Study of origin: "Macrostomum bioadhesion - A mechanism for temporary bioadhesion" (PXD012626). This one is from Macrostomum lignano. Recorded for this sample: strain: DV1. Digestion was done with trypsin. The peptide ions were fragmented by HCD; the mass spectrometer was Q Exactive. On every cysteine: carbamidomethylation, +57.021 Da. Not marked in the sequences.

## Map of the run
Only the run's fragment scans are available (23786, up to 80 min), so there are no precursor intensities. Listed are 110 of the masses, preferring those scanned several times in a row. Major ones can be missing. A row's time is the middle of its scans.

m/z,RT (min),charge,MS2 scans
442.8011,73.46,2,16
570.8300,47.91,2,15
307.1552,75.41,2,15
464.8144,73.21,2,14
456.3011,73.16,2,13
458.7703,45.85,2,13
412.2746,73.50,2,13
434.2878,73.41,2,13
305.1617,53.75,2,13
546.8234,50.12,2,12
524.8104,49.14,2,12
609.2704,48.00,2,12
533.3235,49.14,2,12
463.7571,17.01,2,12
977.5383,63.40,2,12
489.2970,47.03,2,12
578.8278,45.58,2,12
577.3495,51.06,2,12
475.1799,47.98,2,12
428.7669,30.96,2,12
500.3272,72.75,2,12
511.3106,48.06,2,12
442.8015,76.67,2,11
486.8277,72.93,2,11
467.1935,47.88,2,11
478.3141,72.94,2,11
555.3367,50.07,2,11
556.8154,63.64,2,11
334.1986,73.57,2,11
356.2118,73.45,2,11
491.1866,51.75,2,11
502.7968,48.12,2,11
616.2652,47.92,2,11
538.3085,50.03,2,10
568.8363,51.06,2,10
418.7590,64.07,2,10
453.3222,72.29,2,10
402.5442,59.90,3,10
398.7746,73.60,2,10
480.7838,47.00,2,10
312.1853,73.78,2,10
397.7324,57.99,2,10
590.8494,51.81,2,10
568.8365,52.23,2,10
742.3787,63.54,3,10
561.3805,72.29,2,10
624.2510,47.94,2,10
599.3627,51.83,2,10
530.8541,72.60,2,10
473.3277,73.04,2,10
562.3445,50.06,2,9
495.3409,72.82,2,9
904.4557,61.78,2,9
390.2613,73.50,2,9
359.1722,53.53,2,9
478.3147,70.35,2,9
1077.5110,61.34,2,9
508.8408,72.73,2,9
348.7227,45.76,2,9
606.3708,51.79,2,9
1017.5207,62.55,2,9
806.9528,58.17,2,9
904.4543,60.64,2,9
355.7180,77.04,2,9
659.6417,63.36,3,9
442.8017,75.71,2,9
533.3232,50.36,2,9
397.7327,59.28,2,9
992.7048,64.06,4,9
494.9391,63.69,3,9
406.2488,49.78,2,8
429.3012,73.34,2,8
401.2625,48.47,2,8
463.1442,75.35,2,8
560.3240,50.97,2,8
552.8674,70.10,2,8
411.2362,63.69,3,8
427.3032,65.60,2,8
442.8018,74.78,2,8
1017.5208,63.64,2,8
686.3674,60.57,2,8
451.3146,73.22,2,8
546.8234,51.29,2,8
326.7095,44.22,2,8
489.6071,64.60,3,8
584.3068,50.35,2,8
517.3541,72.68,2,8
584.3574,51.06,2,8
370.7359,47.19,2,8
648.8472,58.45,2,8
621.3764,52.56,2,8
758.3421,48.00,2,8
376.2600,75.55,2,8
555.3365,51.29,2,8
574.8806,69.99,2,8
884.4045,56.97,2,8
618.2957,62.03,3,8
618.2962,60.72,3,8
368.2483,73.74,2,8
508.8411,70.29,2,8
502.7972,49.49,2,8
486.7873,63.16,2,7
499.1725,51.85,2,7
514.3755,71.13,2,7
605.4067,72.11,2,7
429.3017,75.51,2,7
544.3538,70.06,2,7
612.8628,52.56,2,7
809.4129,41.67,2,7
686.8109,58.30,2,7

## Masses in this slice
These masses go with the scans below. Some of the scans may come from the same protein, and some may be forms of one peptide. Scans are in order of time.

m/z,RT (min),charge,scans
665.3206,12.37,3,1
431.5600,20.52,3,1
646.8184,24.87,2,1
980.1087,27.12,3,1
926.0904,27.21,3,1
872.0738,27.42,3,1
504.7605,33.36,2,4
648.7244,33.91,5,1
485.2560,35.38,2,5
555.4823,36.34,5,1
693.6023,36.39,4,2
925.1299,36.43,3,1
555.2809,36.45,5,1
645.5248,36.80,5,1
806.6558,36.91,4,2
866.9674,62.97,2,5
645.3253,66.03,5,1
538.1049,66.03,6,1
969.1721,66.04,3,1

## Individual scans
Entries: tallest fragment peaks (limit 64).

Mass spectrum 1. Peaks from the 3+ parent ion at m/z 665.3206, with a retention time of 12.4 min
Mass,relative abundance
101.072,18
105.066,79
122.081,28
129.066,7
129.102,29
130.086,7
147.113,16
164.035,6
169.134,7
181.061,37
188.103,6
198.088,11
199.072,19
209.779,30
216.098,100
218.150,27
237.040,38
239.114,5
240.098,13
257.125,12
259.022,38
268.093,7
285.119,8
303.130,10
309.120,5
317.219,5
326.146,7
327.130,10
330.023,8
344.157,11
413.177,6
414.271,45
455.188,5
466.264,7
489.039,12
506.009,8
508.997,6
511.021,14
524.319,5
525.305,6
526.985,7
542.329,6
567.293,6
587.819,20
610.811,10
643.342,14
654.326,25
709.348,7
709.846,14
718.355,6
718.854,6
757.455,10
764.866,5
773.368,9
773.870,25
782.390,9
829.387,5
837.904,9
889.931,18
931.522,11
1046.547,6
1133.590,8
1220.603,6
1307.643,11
Candidates, best first: {"SQSQQQSSSDSSSKQPVAK": "99%"}
Protein: RRM domain-containing protein (BOX15_Mlig004087g2, A0A267DHW2)
Fragment assignments: 147.113 y1; 218.150 y2; 317.219 y3; 414.271 y4; 542.329 y5; 757.455 y7; 931.522 y9; 466.264 y9^2+; 1046.547 y10; 1133.590 y11; 567.293 y11^2+; 1220.603 y12; 610.811 y12^2+; 1307.643 y13; 654.326 y13^2+; 718.355 y14^2+; 782.390 y15^2+; 889.931 y17^2+; 216.098 b2; 303.130 b3; 129.102 y1-H2O; 130.086 y1-NH3; 525.305 y5-NH3; 709.348 y14-H2O^2+; 709.846 y14-NH3^2+; 773.870 y15-NH3^2+; 837.904 y16-NH3^2+; 198.088 b2-H2O; 199.072 b2-NH3; 285.119 b3-H2O; 413.177 b4-H2O; 188.103 a2; 257.125 internal QQ; 326.146 internal QSQ-H2O; 344.157 internal QSQ; 101.072 immonium Q; 718.854 y14^2+ M+1

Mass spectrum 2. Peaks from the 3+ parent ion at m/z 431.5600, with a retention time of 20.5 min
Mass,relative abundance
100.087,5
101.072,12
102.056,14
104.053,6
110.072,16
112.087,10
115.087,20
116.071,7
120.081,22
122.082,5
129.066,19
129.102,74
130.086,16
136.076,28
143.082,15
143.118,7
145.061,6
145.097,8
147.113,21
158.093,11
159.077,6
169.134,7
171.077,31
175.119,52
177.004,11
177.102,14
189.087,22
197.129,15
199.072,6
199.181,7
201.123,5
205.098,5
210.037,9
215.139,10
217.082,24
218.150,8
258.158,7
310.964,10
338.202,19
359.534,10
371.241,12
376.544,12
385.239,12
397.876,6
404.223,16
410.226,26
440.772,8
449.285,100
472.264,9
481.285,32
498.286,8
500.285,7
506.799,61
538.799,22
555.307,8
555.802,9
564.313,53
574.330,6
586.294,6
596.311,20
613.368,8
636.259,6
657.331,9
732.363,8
Candidates, best first: {"TDDKRIEIM[Oxidation]R": "90%"}
Protein: Ig-like domain-containing protein (A0A1I8I158)
Fragment assignments: 175.119 y1; 481.285 y7^2+; 538.799 y8^2+; 359.534 y8^3+; 596.311 y9^2+; 397.876 y9^3+; 217.082 b2; 158.093 y1-NH3; 258.158 y2-CH4SO; 371.241 y3-CH4SO; 500.285 y4-CH4SO; 613.368 y5-CH4SO; 449.285 y7-CH4SO^2+; 506.799 y8-CH4SO^2+; 564.313 y9-CH4SO^2+; 199.072 b2-H2O; 189.087 a2; 410.226 precursor-CH4SO^3+; 102.056 immonium E; 104.053 immonium M; 112.087 immonium R-NH3

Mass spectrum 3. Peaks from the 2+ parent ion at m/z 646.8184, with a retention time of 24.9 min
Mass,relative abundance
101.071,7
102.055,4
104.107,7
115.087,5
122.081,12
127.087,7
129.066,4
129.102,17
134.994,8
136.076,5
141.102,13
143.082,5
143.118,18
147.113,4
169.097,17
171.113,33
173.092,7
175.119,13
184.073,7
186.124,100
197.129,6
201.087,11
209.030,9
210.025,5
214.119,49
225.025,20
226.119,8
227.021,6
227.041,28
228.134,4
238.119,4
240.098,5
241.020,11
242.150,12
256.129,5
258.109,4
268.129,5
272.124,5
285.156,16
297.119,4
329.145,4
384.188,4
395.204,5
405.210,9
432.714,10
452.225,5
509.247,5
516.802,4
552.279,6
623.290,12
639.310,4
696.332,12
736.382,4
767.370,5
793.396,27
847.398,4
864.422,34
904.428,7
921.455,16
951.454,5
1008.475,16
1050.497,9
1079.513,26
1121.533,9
Candidates, best first: {"NVAGSPAGSFSGNK": "99%"}
Protein: RRM domain-containing protein (BOX15_Mlig004087g2, A0A267DHW2)
Fragment assignments: 147.113 y1; 405.210 y4; 552.279 y5; 639.310 y6; 696.332 y7; 767.370 y8; 384.188 y8^2+; 864.422 y9; 432.714 y9^2+; 951.454 y10; 1008.475 y11; 1079.513 y12; 214.119 b2; 285.156 b3; 129.102 y1-H2O; 847.398 y9-NH3; 268.129 b3-NH3; 186.124 a2; 101.071 internal AG-CO; 129.066 internal AG; 141.102 internal PA-CO; 143.118 internal VA-CO; 169.097 internal PA; 171.113 internal VA; 226.119 internal PAG; 228.134 internal VAG; 238.119 internal SPA-H2O; 256.129 internal SPA

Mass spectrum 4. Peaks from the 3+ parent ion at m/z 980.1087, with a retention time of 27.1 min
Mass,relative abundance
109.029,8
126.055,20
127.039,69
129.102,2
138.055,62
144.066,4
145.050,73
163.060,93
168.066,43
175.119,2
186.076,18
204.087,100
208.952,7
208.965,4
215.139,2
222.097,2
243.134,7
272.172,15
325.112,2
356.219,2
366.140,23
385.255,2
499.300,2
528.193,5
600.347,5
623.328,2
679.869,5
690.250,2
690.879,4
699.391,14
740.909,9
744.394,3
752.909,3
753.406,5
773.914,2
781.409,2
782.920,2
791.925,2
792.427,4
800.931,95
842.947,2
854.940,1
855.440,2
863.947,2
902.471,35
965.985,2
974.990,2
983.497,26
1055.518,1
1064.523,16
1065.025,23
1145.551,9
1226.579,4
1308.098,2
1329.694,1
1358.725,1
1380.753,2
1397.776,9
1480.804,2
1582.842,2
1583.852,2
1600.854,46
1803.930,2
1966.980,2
Candidates, best first: {"IELEAN[Glycan:HexNAc2Hex7]KTNIPR": "90%"}
Protein: Ig-like domain-containing protein (A0A1I8I158)
Fragment assignments: 175.119 y1; 272.172 y2; 385.255 y3; 499.300 y4; 600.347 y5; 243.134 b2; 356.219 b3; 781.409 b7-NH3; 215.139 a2; 138.055 ox HexNAc fragment; 144.066 ox HexNAc fragment; 168.066 ox HexNAc-2H2O; 186.076 ox HexNAc-H2O; 204.087 ox HexNAc; 366.140 ox HexHexNAc; 528.193 ox Hex2HexNAc; 699.391 Y0^2+; 800.931 Y1^2+; 902.471 Y2^2+; 983.497 Y3^2+; 1064.523 Y4^2+; 1145.551 Y5^2+; 1397.776 Y0; 1600.854 Y1; 1803.930 Y2; 1065.025 Y4^2+ M+1

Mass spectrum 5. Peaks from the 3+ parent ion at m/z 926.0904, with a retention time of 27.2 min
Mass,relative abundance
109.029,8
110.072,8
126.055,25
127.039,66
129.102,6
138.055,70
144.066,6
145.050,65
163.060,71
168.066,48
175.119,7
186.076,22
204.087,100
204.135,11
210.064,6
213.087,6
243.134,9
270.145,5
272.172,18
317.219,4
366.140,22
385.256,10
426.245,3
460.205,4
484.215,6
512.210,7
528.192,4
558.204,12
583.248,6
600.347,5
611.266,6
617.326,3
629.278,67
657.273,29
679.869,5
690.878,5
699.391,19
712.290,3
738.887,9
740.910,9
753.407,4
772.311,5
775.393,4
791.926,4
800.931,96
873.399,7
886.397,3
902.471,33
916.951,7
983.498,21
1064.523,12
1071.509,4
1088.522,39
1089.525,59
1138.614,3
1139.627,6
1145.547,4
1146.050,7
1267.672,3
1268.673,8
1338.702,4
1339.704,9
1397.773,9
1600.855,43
Candidates, best first: {"IELEAN[Glycan:HexNAc2Hex6]KTNIPR": "90%"}
Protein: Ig-like domain-containing protein (A0A1I8I158)
Fragment assignments: 175.119 y1; 272.172 y2; 385.256 y3; 600.347 y5; 243.134 b2; 1138.614 y10-NH3; 1267.672 y11-NH3; 138.055 ox HexNAc fragment; 144.066 ox HexNAc fragment; 168.066 ox HexNAc-2H2O; 186.076 ox HexNAc-H2O; 204.087 ox HexNAc; 366.140 ox HexHexNAc; 528.192 ox Hex2HexNAc; 699.391 Y0^2+; 800.931 Y1^2+; 902.471 Y2^2+; 983.498 Y3^2+; 1064.523 Y4^2+; 1145.547 Y5^2+; 1397.773 Y0; 1600.855 Y1; 1146.050 Y5^2+ M+1

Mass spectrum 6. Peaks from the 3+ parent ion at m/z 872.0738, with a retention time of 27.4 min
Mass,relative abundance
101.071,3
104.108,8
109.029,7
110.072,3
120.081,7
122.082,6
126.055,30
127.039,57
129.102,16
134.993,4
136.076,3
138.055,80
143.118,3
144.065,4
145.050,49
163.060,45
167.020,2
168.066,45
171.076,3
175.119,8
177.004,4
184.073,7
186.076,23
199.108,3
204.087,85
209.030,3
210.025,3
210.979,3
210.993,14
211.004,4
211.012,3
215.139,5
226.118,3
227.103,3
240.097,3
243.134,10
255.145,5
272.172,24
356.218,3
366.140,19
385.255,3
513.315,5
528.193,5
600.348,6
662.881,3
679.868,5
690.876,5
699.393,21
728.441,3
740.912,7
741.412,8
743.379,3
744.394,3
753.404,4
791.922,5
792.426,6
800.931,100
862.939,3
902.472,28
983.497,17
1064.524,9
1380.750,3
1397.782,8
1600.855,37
Candidates, best first: {"IELEAN[Glycan:HexNAc2Hex5]KTNIPR": "90%"}
Protein: Ig-like domain-containing protein (A0A1I8I158)
Fragment assignments: 175.119 y1; 272.172 y2; 385.255 y3; 600.348 y5; 728.441 y6; 243.134 b2; 356.218 b3; 255.145 y2-NH3; 215.139 a2; 138.055 ox HexNAc fragment; 144.065 ox HexNAc fragment; 168.066 ox HexNAc-2H2O; 186.076 ox HexNAc-H2O; 204.087 ox HexNAc; 366.140 ox HexHexNAc; 528.193 ox Hex2HexNAc; 699.393 Y0^2+; 800.931 Y1^2+; 902.472 Y2^2+; 983.497 Y3^2+; 1064.524 Y4^2+; 1397.782 Y0; 1600.855 Y1

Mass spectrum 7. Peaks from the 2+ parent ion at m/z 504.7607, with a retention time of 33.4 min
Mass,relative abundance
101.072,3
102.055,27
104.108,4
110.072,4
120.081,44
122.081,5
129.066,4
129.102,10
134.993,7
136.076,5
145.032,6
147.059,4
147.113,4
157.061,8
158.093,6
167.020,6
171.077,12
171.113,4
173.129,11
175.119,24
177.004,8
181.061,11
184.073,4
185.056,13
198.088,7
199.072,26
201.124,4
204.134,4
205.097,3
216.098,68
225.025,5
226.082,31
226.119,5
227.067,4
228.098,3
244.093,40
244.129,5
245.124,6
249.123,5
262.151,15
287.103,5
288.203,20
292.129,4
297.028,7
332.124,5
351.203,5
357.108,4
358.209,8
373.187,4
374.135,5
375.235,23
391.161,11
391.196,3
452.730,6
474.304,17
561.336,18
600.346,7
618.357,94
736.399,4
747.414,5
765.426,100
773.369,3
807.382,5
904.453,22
Candidates, best first: {"NEFGSVISR": "99%"}
Protein: Ig-like domain-containing protein (A0A1I8I158)
Fragment assignments: 175.119 y1; 262.151 y2; 375.235 y3; 474.304 y4; 561.336 y5; 618.357 y6; 765.426 y7; 244.093 b2; 391.161 b3; 158.093 y1-NH3; 245.124 y2-NH3; 358.209 y3-NH3; 600.346 y6-H2O; 747.414 y7-H2O; 226.082 b2-H2O; 227.067 b2-NH3; 374.135 b3-NH3; 216.098 a2; 173.129 internal IS-CO; 201.124 internal IS; 205.097 internal FG; 226.119 internal GSV-H2O; 244.129 internal GSV; 292.129 internal FGS; 391.196 internal FGSV; 102.055 immonium E; 120.081 immonium F

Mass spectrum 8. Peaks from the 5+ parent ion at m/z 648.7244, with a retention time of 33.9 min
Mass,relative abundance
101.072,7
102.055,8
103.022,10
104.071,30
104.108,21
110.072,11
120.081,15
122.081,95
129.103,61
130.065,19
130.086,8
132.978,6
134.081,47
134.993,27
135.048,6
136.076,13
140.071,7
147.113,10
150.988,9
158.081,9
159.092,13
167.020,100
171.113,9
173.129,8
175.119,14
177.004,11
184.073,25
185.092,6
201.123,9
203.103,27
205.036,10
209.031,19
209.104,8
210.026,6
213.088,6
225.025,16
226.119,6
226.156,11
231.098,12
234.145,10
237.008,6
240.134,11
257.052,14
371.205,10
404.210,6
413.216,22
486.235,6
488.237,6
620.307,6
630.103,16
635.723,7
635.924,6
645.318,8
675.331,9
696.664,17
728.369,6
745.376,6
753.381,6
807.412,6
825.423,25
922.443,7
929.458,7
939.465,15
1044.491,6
Candidates, best first: {"TEKEEKPDEAPKPQFWM[Oxidation]VINPNKDHSK with an M+1 precursor": "65%", "TEKEEKPDEAPKP[Oxidation]QFWMVINPNKDHSK with an M+1 precursor": "5%", "TEKEEKPDEAP[Oxidation]KPQFWMVINPNKDHSK with an M+1 precursor": "5%", "TEKEEKP[Oxidation]DEAPKPQFWMVINPNKDHSK with an M+1 precursor": "5%"}
Protein: Ig-like domain-containing protein (A0A1I8I158)
Fragment assignments, taking the likeliest candidate: 147.113 y1; 234.145 y2; 371.205 y3; 486.235 y4; 728.369 y6; 825.423 y7; 413.216 y7^2+; 939.465 y8; 231.098 b2; 488.237 b4; 745.376 b6; 1044.491 b17^2+; 696.664 b17^3+; 129.103 y1-H2O; 130.086 y1-NH3; 807.412 y7-H2O; 404.210 y7-H2O^2+; 922.443 y8-NH3; 213.088 b2-H2O; 203.103 a2; 635.723 precursor-CH4SO^5+; 101.072 immonium Q; 102.055 immonium E; 110.072 immonium H; 120.081 immonium F; 159.092 immonium W; 635.924 precursor-CH4SO^5+ M+1

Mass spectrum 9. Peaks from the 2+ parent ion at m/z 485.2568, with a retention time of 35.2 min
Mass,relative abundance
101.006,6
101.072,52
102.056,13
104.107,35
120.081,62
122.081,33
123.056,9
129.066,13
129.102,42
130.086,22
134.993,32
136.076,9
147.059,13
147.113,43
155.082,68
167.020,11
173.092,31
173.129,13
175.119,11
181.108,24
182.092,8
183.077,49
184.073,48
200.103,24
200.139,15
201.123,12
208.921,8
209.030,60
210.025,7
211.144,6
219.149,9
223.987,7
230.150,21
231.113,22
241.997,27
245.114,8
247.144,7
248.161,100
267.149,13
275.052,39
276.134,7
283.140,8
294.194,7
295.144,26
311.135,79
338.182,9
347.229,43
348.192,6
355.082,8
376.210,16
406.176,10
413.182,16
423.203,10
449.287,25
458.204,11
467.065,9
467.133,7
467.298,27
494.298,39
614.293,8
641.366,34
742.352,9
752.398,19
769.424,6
Candidates, best first: {"EAQFFVTK": "99%"}
Protein: Ig-like domain-containing protein (A0A1I8I158)
Fragment assignments: 147.113 y1; 248.161 y2; 347.229 y3; 494.298 y4; 641.366 y5; 769.424 y6; 129.102 y1-H2O; 130.086 y1-NH3; 230.150 y2-H2O; 752.398 y6-NH3; 376.210 y6-H2O^2+; 183.077 b2-H2O; 311.135 b3-H2O; 458.204 b4-H2O; 102.056 a1; 173.092 a2; 173.129 internal VT-CO; 200.103 internal AQ; 201.123 internal VT; 219.149 internal FV-CO; 247.144 internal FV; 267.149 internal FF-CO; 276.134 internal QF; 295.144 internal FF; 348.192 internal FVT; 423.203 internal QFF; 101.072 immonium Q; 120.081 immonium F

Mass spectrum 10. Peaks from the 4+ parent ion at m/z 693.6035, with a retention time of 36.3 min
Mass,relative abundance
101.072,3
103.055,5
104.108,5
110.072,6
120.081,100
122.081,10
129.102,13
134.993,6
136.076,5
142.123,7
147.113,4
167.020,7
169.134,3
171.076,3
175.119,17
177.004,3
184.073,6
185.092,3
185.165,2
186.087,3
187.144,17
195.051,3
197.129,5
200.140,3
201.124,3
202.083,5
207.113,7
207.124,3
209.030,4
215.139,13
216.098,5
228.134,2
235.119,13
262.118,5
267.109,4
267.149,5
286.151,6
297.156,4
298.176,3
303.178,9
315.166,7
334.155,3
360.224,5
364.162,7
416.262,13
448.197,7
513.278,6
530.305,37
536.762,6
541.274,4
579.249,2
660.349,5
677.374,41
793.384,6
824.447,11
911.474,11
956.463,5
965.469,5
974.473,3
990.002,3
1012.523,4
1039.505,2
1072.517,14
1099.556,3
Candidates, best first: {"ITTNPHEPLKDHSTTSTSFFNLQR": "90%"}
Protein: Ig-like domain-containing protein (A0A1I8I158)
Fragment assignments: 175.119 y1; 303.178 y2; 416.262 y3; 530.305 y4; 677.374 y5; 824.447 y6; 911.474 y7; 1012.523 y8; 1099.556 y9; 990.002 y17^2+; 215.139 b2; 793.384 b7; 974.473 b18^2+; 286.151 y2-NH3; 513.278 y4-NH3; 541.274 y9-H2O^2+; 197.129 b2-H2O; 298.176 b3-H2O; 965.469 b18-H2O^2+; 1039.505 b19-NH3^2+; 187.144 a2; 200.140 internal NL-CO; 207.124 internal PH-CO; 216.098 internal TN; 228.134 internal NL; 235.119 internal PH; 262.118 internal FN; 267.109 internal HE; 364.162 internal PHE; 101.072 immonium Q; 110.072 immonium H; 120.081 immonium F

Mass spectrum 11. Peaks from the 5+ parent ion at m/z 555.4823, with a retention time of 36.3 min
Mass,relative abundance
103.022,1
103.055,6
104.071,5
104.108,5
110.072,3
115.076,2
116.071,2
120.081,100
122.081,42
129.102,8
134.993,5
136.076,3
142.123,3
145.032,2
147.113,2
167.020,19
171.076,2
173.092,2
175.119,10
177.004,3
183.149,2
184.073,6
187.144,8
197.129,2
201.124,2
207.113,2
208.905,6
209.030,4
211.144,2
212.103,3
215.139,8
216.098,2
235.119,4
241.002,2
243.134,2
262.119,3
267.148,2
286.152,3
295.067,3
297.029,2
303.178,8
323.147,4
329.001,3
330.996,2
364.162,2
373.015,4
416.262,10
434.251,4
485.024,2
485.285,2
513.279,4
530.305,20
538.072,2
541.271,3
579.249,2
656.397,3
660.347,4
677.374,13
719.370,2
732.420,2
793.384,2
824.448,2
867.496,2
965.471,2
Candidates, best first: {"ITTNPHEPLKDHSTTSTSFFNLQR with an M+2 precursor": "90%"}
Protein: Ig-like domain-containing protein (A0A1I8I158)
Fragment assignments: 175.119 y1; 303.178 y2; 416.262 y3; 530.305 y4; 677.374 y5; 824.448 y6; 215.139 b2; 793.384 b7; 286.152 y2-NH3; 513.279 y4-NH3; 541.271 y9-H2O^2+; 197.129 b2-H2O; 965.471 b18-H2O^2+; 187.144 a2; 183.149 internal PL-CO; 211.144 internal PL; 212.103 internal NP; 216.098 internal TN; 235.119 internal PH; 262.119 internal FN; 364.162 internal PHE; 110.072 immonium H; 120.081 immonium F

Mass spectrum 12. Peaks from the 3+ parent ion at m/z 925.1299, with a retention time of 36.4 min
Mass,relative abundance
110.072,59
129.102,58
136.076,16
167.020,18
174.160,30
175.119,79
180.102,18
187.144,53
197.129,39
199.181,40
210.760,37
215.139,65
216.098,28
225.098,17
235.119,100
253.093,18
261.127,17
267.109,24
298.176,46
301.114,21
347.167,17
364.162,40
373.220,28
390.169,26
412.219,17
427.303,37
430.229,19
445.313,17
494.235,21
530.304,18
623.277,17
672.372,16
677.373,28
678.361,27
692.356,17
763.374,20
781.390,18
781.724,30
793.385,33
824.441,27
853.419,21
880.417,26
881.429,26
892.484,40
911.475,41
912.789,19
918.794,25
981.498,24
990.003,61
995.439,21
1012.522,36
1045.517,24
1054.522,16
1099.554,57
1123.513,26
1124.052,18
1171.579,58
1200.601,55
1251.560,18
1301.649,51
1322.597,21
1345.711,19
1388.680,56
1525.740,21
Candidates, best first: {"ITTNPHEPLKDHSTTSTSFFNLQR with an M+2 precursor": "99%"}
Protein: Ig-like domain-containing protein (A0A1I8I158)
Fragment assignments: 175.119 y1; 530.304 y4; 677.373 y5; 824.441 y6; 911.475 y7; 1012.522 y8; 1099.554 y9; 1200.601 y10; 1301.649 y11; 1388.680 y12; 1525.740 y13; 763.374 y13^2+; 990.003 y17^2+; 1054.522 y18^2+; 1171.579 y20^2+; 215.139 b2; 430.229 b4; 793.385 b7; 692.356 b12^2+; 981.498 y17-NH3^2+; 1045.517 y18-H2O^2+; 197.129 b2-H2O; 298.176 b3-H2O; 412.219 b4-H2O; 187.144 a2; 918.794 precursor-NH3^3+; 216.098 internal TN; 225.098 internal HS; 235.119 internal PH; 253.093 internal DH; 267.109 internal HE; 364.162 internal PHE; 678.361 internal PLKDHS; 110.072 immonium H

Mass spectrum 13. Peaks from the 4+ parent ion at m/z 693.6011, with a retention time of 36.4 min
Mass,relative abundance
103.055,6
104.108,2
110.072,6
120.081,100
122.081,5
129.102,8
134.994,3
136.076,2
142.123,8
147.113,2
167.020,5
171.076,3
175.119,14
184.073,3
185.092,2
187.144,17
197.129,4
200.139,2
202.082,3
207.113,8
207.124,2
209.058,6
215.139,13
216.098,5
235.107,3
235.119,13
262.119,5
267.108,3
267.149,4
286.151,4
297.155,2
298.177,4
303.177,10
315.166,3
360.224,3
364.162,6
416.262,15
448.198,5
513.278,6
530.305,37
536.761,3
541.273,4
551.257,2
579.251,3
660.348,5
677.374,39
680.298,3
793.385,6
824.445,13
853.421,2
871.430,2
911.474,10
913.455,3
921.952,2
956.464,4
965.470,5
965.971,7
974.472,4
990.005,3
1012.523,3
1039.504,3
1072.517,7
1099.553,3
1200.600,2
Same precursor as scan 10 and at about the same time. Recurring here: that scan's y3, y4, y5, y6, y7, y8, y9 and y17^2+.
Candidates, best first: {"ITTNPHEPLKDHSTTSTSFFNLQR": "99%"}
Protein: Ig-like domain-containing protein (A0A1I8I158)
Fragment assignments: 175.119 y1; 303.177 y2; 416.262 y3; 530.305 y4; 677.374 y5; 824.445 y6; 911.474 y7; 1012.523 y8; 1099.553 y9; 1200.600 y10; 990.005 y17^2+; 215.139 b2; 793.385 b7; 974.472 b18^2+; 286.151 y2-NH3; 513.278 y4-NH3; 541.273 y9-H2O^2+; 197.129 b2-H2O; 298.177 b3-H2O; 871.430 b16-H2O^2+; 921.952 b17-H2O^2+; 965.470 b18-H2O^2+; 965.971 b18-NH3^2+; 1039.504 b19-NH3^2+; 187.144 a2; 207.113 internal SF-CO; 207.124 internal PH-CO; 216.098 internal TN; 235.107 internal SF; 235.119 internal PH; 262.119 internal FN; 267.108 internal HE; 364.162 internal PHE; 110.072 immonium H; 120.081 immonium F

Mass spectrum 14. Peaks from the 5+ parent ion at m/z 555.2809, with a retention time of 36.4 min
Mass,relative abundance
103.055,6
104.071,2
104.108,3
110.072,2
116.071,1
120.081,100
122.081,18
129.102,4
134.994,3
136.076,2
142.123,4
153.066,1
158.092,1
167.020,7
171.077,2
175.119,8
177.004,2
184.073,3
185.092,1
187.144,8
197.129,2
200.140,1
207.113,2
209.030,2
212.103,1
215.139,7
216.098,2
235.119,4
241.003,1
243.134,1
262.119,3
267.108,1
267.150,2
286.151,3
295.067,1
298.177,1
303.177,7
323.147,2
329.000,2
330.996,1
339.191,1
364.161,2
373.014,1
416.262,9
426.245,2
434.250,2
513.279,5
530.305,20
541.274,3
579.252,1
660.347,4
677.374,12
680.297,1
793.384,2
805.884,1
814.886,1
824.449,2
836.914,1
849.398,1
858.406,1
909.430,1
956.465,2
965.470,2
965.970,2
Candidates, best first: {"ITTNPHEPLKDHSTTSTSFFNLQR with an M+1 precursor": "90%"}
Protein: Ig-like domain-containing protein (A0A1I8I158)
Fragment assignments: 175.119 y1; 303.177 y2; 416.262 y3; 530.305 y4; 677.374 y5; 339.191 y5^2+; 824.449 y6; 215.139 b2; 793.384 b7; 836.914 b15^2+; 158.092 y1-NH3; 286.151 y2-NH3; 513.279 y4-NH3; 541.274 y9-H2O^2+; 197.129 b2-H2O; 298.177 b3-H2O; 965.470 b18-H2O^2+; 965.970 b18-NH3^2+; 187.144 a2; 212.103 internal NP; 216.098 internal TN; 235.119 internal PH; 262.119 internal FN; 267.108 internal HE; 364.161 internal PHE; 110.072 immonium H; 120.081 immonium F

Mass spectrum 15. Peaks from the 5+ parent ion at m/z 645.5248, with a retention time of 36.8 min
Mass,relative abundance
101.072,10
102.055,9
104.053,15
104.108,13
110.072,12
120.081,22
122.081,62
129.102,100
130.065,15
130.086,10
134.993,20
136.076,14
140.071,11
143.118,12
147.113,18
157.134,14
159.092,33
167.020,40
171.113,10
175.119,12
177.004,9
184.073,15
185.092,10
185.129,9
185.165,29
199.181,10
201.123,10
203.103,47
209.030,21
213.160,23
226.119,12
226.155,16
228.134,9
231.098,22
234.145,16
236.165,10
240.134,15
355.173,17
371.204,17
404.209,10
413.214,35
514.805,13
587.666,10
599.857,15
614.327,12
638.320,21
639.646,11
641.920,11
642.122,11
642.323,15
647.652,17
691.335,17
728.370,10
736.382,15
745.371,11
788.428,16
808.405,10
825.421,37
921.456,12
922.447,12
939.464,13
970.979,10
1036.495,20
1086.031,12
Candidates, best first: {"TEKEEKPDEAPKPQFWMVINPNKDHSK with an M+1 precursor": "95%"}
Protein: Ig-like domain-containing protein (A0A1I8I158)
Fragment assignments: 147.113 y1; 234.145 y2; 371.204 y3; 614.327 y5; 728.370 y6; 825.421 y7; 413.214 y7^2+; 939.464 y8; 808.405 y13^2+; 231.098 b2; 745.371 b6; 970.979 b16^2+; 647.652 b16^3+; 1036.495 b17^2+; 691.335 b17^3+; 1086.031 b18^2+; 129.102 y1-H2O; 130.086 y1-NH3; 404.209 y7-H2O^2+; 921.456 y8-H2O; 922.447 y8-NH3; 203.103 a2; 641.920 precursor-NH3^5+; 185.165 internal VI-CO; 213.160 internal VI; 226.119 internal PQ; 226.155 internal KP; 228.134 internal IN; 638.320 internal PDEAPK; 101.072 immonium Q; 102.055 immonium E; 104.053 immonium M; 110.072 immonium H; 120.081 immonium F; 159.092 immonium W; 642.122 precursor-NH3^5+ M+1; 642.323 precursor-NH3^5+ M+2

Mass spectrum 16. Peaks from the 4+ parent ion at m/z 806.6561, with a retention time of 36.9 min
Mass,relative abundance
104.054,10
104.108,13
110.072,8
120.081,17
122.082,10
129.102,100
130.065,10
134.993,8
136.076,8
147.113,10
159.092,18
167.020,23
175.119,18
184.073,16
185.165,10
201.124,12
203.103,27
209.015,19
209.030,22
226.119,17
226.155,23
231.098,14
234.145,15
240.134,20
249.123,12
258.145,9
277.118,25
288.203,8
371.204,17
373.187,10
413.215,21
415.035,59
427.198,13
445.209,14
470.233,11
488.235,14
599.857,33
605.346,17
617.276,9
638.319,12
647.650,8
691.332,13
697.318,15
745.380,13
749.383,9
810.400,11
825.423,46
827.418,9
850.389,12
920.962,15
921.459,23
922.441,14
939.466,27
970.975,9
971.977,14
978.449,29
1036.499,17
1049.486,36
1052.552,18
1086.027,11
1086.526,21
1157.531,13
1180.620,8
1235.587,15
Candidates, best first: {"TEKEEKPDEAPKPQFWMVINPNKDHSK with an M+1 precursor": "99%"}
Protein: Ig-like domain-containing protein (A0A1I8I158)
Fragment assignments: 147.113 y1; 234.145 y2; 371.204 y3; 825.423 y7; 413.215 y7^2+; 939.466 y8; 470.233 y8^2+; 1052.552 y9; 920.962 y15^2+; 231.098 b2; 488.235 b4; 617.276 b5; 745.380 b6; 373.187 b6^2+; 1157.531 b10; 970.975 b16^2+; 647.650 b16^3+; 1036.499 b17^2+; 691.332 b17^3+; 1086.027 b18^2+; 129.102 y1-H2O; 921.459 y8-H2O; 922.441 y8-NH3; 203.103 a2; 638.319 internal PDEAPK; 104.054 immonium M; 110.072 immonium H; 120.081 immonium F; 159.092 immonium W; 1086.526 b18^2+ M+1

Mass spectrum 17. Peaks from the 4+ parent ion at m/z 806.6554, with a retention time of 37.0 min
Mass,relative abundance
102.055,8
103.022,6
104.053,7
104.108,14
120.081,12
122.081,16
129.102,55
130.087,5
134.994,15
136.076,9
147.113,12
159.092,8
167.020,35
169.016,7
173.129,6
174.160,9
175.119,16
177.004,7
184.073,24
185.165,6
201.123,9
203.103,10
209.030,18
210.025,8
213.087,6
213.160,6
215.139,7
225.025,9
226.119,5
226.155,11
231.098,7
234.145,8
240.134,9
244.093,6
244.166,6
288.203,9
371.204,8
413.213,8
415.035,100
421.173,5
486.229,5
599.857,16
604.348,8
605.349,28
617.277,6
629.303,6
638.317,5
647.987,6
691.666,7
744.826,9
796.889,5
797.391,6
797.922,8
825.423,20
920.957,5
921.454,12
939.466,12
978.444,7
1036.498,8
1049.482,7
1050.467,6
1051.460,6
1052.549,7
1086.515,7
Candidates, best first: {"TEKEEKPDEAPKPQFWMVINPNKDHSK with an M+1 precursor": "90%"}
Protein: Ig-like domain-containing protein (A0A1I8I158)
Fragment assignments: 147.113 y1; 234.145 y2; 371.204 y3; 486.229 y4; 825.423 y7; 413.213 y7^2+; 939.466 y8; 1052.549 y9; 920.957 y15^2+; 231.098 b2; 617.277 b5; 1036.498 b17^2+; 129.102 y1-H2O; 130.087 y1-NH3; 921.454 y8-H2O; 213.087 b2-H2O; 203.103 a2; 638.317 internal PDEAPK; 102.055 immonium E; 104.053 immonium M; 120.081 immonium F; 159.092 immonium W

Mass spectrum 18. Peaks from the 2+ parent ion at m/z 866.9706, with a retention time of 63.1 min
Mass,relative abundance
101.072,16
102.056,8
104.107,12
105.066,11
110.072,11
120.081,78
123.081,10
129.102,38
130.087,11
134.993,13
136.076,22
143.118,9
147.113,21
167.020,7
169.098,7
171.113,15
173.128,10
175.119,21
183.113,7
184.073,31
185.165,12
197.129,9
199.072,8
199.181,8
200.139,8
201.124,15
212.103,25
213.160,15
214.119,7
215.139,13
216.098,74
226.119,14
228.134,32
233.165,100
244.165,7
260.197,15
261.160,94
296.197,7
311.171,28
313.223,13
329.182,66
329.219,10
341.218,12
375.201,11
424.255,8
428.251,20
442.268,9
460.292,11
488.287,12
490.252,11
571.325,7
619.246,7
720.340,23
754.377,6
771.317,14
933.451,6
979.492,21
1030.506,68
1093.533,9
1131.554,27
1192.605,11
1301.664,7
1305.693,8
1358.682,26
Candidates, best first: {"SQLVIVNPQFMDLTK": "98%"}
Protein: Ig-like domain-containing protein (A0A1I8I158)
Fragment assignments: 147.113 y1; 754.377 y6; 979.492 y8; 490.252 y8^2+; 1093.533 y9; 1192.605 y10; 1305.693 y11; 216.098 b2; 329.182 b3; 428.251 b4; 129.102 y1-H2O; 130.087 y1-NH3; 199.072 b2-NH3; 311.171 b3-H2O; 341.218 internal QLV; 424.255 internal IVNP; 101.072 immonium Q; 120.081 immonium F
Likely interfering peptide: LFIGGLTPNVTEDDLK (2+), giving 260.197 y2; 261.160 b2; 488.287 b5; 720.340 y6; 933.451 y8; 1030.506 y9; 1131.554 y10; 1301.664 y12; 1358.682 y13

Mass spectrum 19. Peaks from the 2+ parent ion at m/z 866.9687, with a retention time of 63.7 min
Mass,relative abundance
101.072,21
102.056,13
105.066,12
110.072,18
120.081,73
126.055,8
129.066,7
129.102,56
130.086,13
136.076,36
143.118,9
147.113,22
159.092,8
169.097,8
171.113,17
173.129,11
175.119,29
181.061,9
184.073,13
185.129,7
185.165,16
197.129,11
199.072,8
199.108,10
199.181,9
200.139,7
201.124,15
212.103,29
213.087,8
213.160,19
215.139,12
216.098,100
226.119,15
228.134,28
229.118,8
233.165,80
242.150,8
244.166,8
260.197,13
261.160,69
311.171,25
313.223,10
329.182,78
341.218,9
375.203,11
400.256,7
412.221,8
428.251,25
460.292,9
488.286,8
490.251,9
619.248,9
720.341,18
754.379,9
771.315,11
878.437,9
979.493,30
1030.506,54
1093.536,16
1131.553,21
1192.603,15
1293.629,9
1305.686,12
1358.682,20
Same precursor as scan 18. Recurring here: that scan's b4, y1, y6, y8, y8^2+, y9, y10 and y11.
Candidates, best first: {"SQLVIVNPQFMDLTK": "98%"}
Protein: Ig-like domain-containing protein (A0A1I8I158)
Fragment assignments: 147.113 y1; 754.379 y6; 979.493 y8; 490.251 y8^2+; 1093.536 y9; 1192.603 y10; 1305.686 y11; 216.098 b2; 329.182 b3; 428.251 b4; 129.102 y1-H2O; 130.086 y1-NH3; 199.072 b2-NH3; 311.171 b3-H2O; 400.256 a4; 341.218 internal QLV; 101.072 immonium Q; 120.081 immonium F

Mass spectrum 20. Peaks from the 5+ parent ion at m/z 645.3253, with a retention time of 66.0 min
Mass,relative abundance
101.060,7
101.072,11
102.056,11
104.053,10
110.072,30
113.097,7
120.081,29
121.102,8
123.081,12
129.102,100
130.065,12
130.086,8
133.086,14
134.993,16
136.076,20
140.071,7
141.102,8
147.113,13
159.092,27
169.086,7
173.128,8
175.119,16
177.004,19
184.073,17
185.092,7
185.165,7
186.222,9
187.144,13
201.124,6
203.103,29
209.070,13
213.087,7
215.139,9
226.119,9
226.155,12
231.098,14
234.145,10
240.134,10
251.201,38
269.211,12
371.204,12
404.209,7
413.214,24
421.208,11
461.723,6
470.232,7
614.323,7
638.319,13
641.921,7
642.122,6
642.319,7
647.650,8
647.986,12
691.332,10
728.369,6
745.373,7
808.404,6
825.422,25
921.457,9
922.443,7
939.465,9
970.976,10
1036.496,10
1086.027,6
Candidates, best first: {"TEKEEKPDEAPKPQFWMVINPNKDHSK": "99%"}
Protein: Ig-like domain-containing protein (A0A1I8I158)
Fragment assignments: 147.113 y1; 234.145 y2; 371.204 y3; 614.323 y5; 728.369 y6; 825.422 y7; 413.214 y7^2+; 939.465 y8; 470.232 y8^2+; 808.404 y13^2+; 231.098 b2; 745.373 b6; 970.976 b16^2+; 647.650 b16^3+; 1036.496 b17^2+; 691.332 b17^3+; 1086.027 b18^2+; 129.102 y1-H2O; 130.086 y1-NH3; 404.209 y7-H2O^2+; 921.457 y8-H2O; 922.443 y8-NH3; 461.723 y8-NH3^2+; 213.087 b2-H2O; 203.103 a2; 641.921 precursor-NH3^5+; 226.119 internal PQ; 226.155 internal KP; 638.319 internal PDEAPK; 101.072 immonium Q; 102.056 immonium E; 104.053 immonium M; 110.072 immonium H; 120.081 immonium F; 159.092 immonium W; 642.122 precursor-NH3^5+ M+1; 642.319 precursor-NH3^5+ M+2; 647.986 b16^3+ M+1

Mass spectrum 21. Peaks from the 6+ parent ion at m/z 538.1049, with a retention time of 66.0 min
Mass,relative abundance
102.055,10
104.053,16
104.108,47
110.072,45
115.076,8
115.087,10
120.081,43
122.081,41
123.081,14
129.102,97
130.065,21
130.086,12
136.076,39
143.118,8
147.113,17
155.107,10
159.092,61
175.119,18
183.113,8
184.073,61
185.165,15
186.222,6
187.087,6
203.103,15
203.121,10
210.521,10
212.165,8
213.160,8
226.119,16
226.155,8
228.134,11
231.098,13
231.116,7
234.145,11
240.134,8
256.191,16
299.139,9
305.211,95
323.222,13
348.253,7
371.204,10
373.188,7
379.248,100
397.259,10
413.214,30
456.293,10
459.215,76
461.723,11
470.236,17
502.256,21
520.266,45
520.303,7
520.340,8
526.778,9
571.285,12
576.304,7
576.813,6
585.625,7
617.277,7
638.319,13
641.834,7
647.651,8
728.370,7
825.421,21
Candidates, best first: {"TEKEEKPDEAPKPQFWMVINPNKDHSK with an M+1 precursor": "98%"}
Protein: Ig-like domain-containing protein (A0A1I8I158)
Fragment assignments: 147.113 y1; 234.145 y2; 371.204 y3; 728.370 y6; 825.421 y7; 413.214 y7^2+; 470.236 y8^2+; 526.778 y9^2+; 641.834 y11^2+; 231.098 b2; 617.277 b5; 373.188 b6^2+; 585.625 b15^3+; 647.651 b16^3+; 129.102 y1-H2O; 130.086 y1-NH3; 461.723 y8-NH3^2+; 203.103 a2; 102.055 immonium E; 104.053 immonium M; 110.072 immonium H; 120.081 immonium F; 159.092 immonium W

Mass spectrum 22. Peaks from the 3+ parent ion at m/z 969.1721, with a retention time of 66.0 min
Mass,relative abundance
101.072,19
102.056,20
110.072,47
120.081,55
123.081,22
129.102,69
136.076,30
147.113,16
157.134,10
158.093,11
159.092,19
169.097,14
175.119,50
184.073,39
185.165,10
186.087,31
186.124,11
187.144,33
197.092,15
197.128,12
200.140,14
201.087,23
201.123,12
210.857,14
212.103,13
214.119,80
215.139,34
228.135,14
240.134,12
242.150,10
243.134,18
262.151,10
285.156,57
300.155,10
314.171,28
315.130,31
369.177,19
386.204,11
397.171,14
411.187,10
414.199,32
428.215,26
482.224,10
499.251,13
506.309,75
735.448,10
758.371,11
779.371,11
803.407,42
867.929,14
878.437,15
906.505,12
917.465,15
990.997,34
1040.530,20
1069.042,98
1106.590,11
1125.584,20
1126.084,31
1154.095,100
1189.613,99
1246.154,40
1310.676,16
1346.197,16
Candidates, best first: {"VNAELAGLGVFVEPMRDAETLADFLAR with an M+1 precursor": "99%"}
Protein: Ig-like domain-containing protein (A0A1I8I158)
Fragment assignments: 175.119 y1; 506.309 y4; 906.505 y8; 1106.590 y10; 803.407 y14^2+; 867.929 y15^2+; 917.465 y16^2+; 990.997 y17^2+; 1040.530 y18^2+; 1069.042 y19^2+; 1125.584 y20^2+; 1154.095 y21^2+; 1189.613 y22^2+; 1246.154 y23^2+; 1310.676 y24^2+; 1346.197 y25^2+; 214.119 b2; 285.156 b3; 414.199 b4; 158.093 y1-NH3; 197.092 b2-NH3; 397.171 b4-NH3; 186.124 a2; 386.204 a4; 186.087 internal NA; 187.144 internal TL-CO; 197.128 internal TL-H2O; 201.087 internal AE; 215.139 internal TL; 228.135 internal GLG; 242.150 internal LAG; 243.134 internal EL; 300.155 internal LAD; 314.171 internal AEL; 315.130 internal NAE; 428.215 internal NAEL; 102.056 immonium E; 120.081 immonium F; 1126.084 y20^2+ M+1

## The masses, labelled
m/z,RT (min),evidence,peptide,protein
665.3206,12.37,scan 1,SQSQQQSSSDSSSKQPVAK,RRM domain-containing protein (A0A267DHW2)
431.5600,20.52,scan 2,TDDKRIEIM[Oxidation]R,Ig-like domain-containing protein (A0A1I8I158)
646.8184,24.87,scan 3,NVAGSPAGSFSGNK,RRM domain-containing protein (A0A267DHW2)
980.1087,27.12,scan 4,IELEAN[Glycan:HexNAc2Hex7]KTNIPR,Ig-like domain-containing protein (A0A1I8I158)
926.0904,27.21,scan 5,IELEAN[Glycan:HexNAc2Hex6]KTNIPR,Ig-like domain-containing protein (A0A1I8I158)
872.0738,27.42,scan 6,IELEAN[Glycan:HexNAc2Hex5]KTNIPR,Ig-like domain-containing protein (A0A1I8I158)
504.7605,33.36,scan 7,NEFGSVISR,Ig-like domain-containing protein (A0A1I8I158)
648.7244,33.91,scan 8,TEKEEKPDEAPKPQFWM[Oxidation]VINPNKDHSK with an M+1 precursor (site uncertain),Ig-like domain-containing protein (A0A1I8I158)
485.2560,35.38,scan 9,EAQFFVTK,Ig-like domain-containing protein (A0A1I8I158)
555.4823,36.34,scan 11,ITTNPHEPLKDHSTTSTSFFNLQR with an M+2 precursor,Ig-like domain-containing protein (A0A1I8I158)
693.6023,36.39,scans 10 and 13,ITTNPHEPLKDHSTTSTSFFNLQR,Ig-like domain-containing protein (A0A1I8I158)
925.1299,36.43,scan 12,ITTNPHEPLKDHSTTSTSFFNLQR with an M+2 precursor,Ig-like domain-containing protein (A0A1I8I158)
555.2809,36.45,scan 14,ITTNPHEPLKDHSTTSTSFFNLQR with an M+1 precursor,Ig-like domain-containing protein (A0A1I8I158)
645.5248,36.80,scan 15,TEKEEKPDEAPKPQFWMVINPNKDHSK with an M+1 precursor,Ig-like domain-containing protein (A0A1I8I158)
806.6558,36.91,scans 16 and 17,TEKEEKPDEAPKPQFWMVINPNKDHSK with an M+1 precursor,Ig-like domain-containing protein (A0A1I8I158)
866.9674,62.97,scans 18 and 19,SQLVIVNPQFMDLTK,Ig-like domain-containing protein (A0A1I8I158)
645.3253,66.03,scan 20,TEKEEKPDEAPKPQFWMVINPNKDHSK,Ig-like domain-containing protein (A0A1I8I158)
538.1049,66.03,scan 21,TEKEEKPDEAPKPQFWMVINPNKDHSK with an M+1 precursor,Ig-like domain-containing protein (A0A1I8I158)
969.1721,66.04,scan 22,VNAELAGLGVFVEPMRDAETLADFLAR with an M+1 precursor,Ig-like domain-containing protein (A0A1I8I158)

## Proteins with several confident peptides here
- Scans 1 and 3: 2 peptides of RRM domain-containing protein (BOX15_Mlig004087g2, A0A267DHW2). These scans cover residues 80-98 and 318-331 of its 606 residues.
- Scans 2, 4, 5, 6, 7, 8, 9, 10, 11, 12, 13, 14, 15, 16, 17, 18, 19, 20, 21 and 22: 8 peptides of Ig-like domain-containing protein (A0A1I8I158). These scans cover residues 122-160, 247-270, 287-301, 309-325 and 576-612 of its 1248 residues.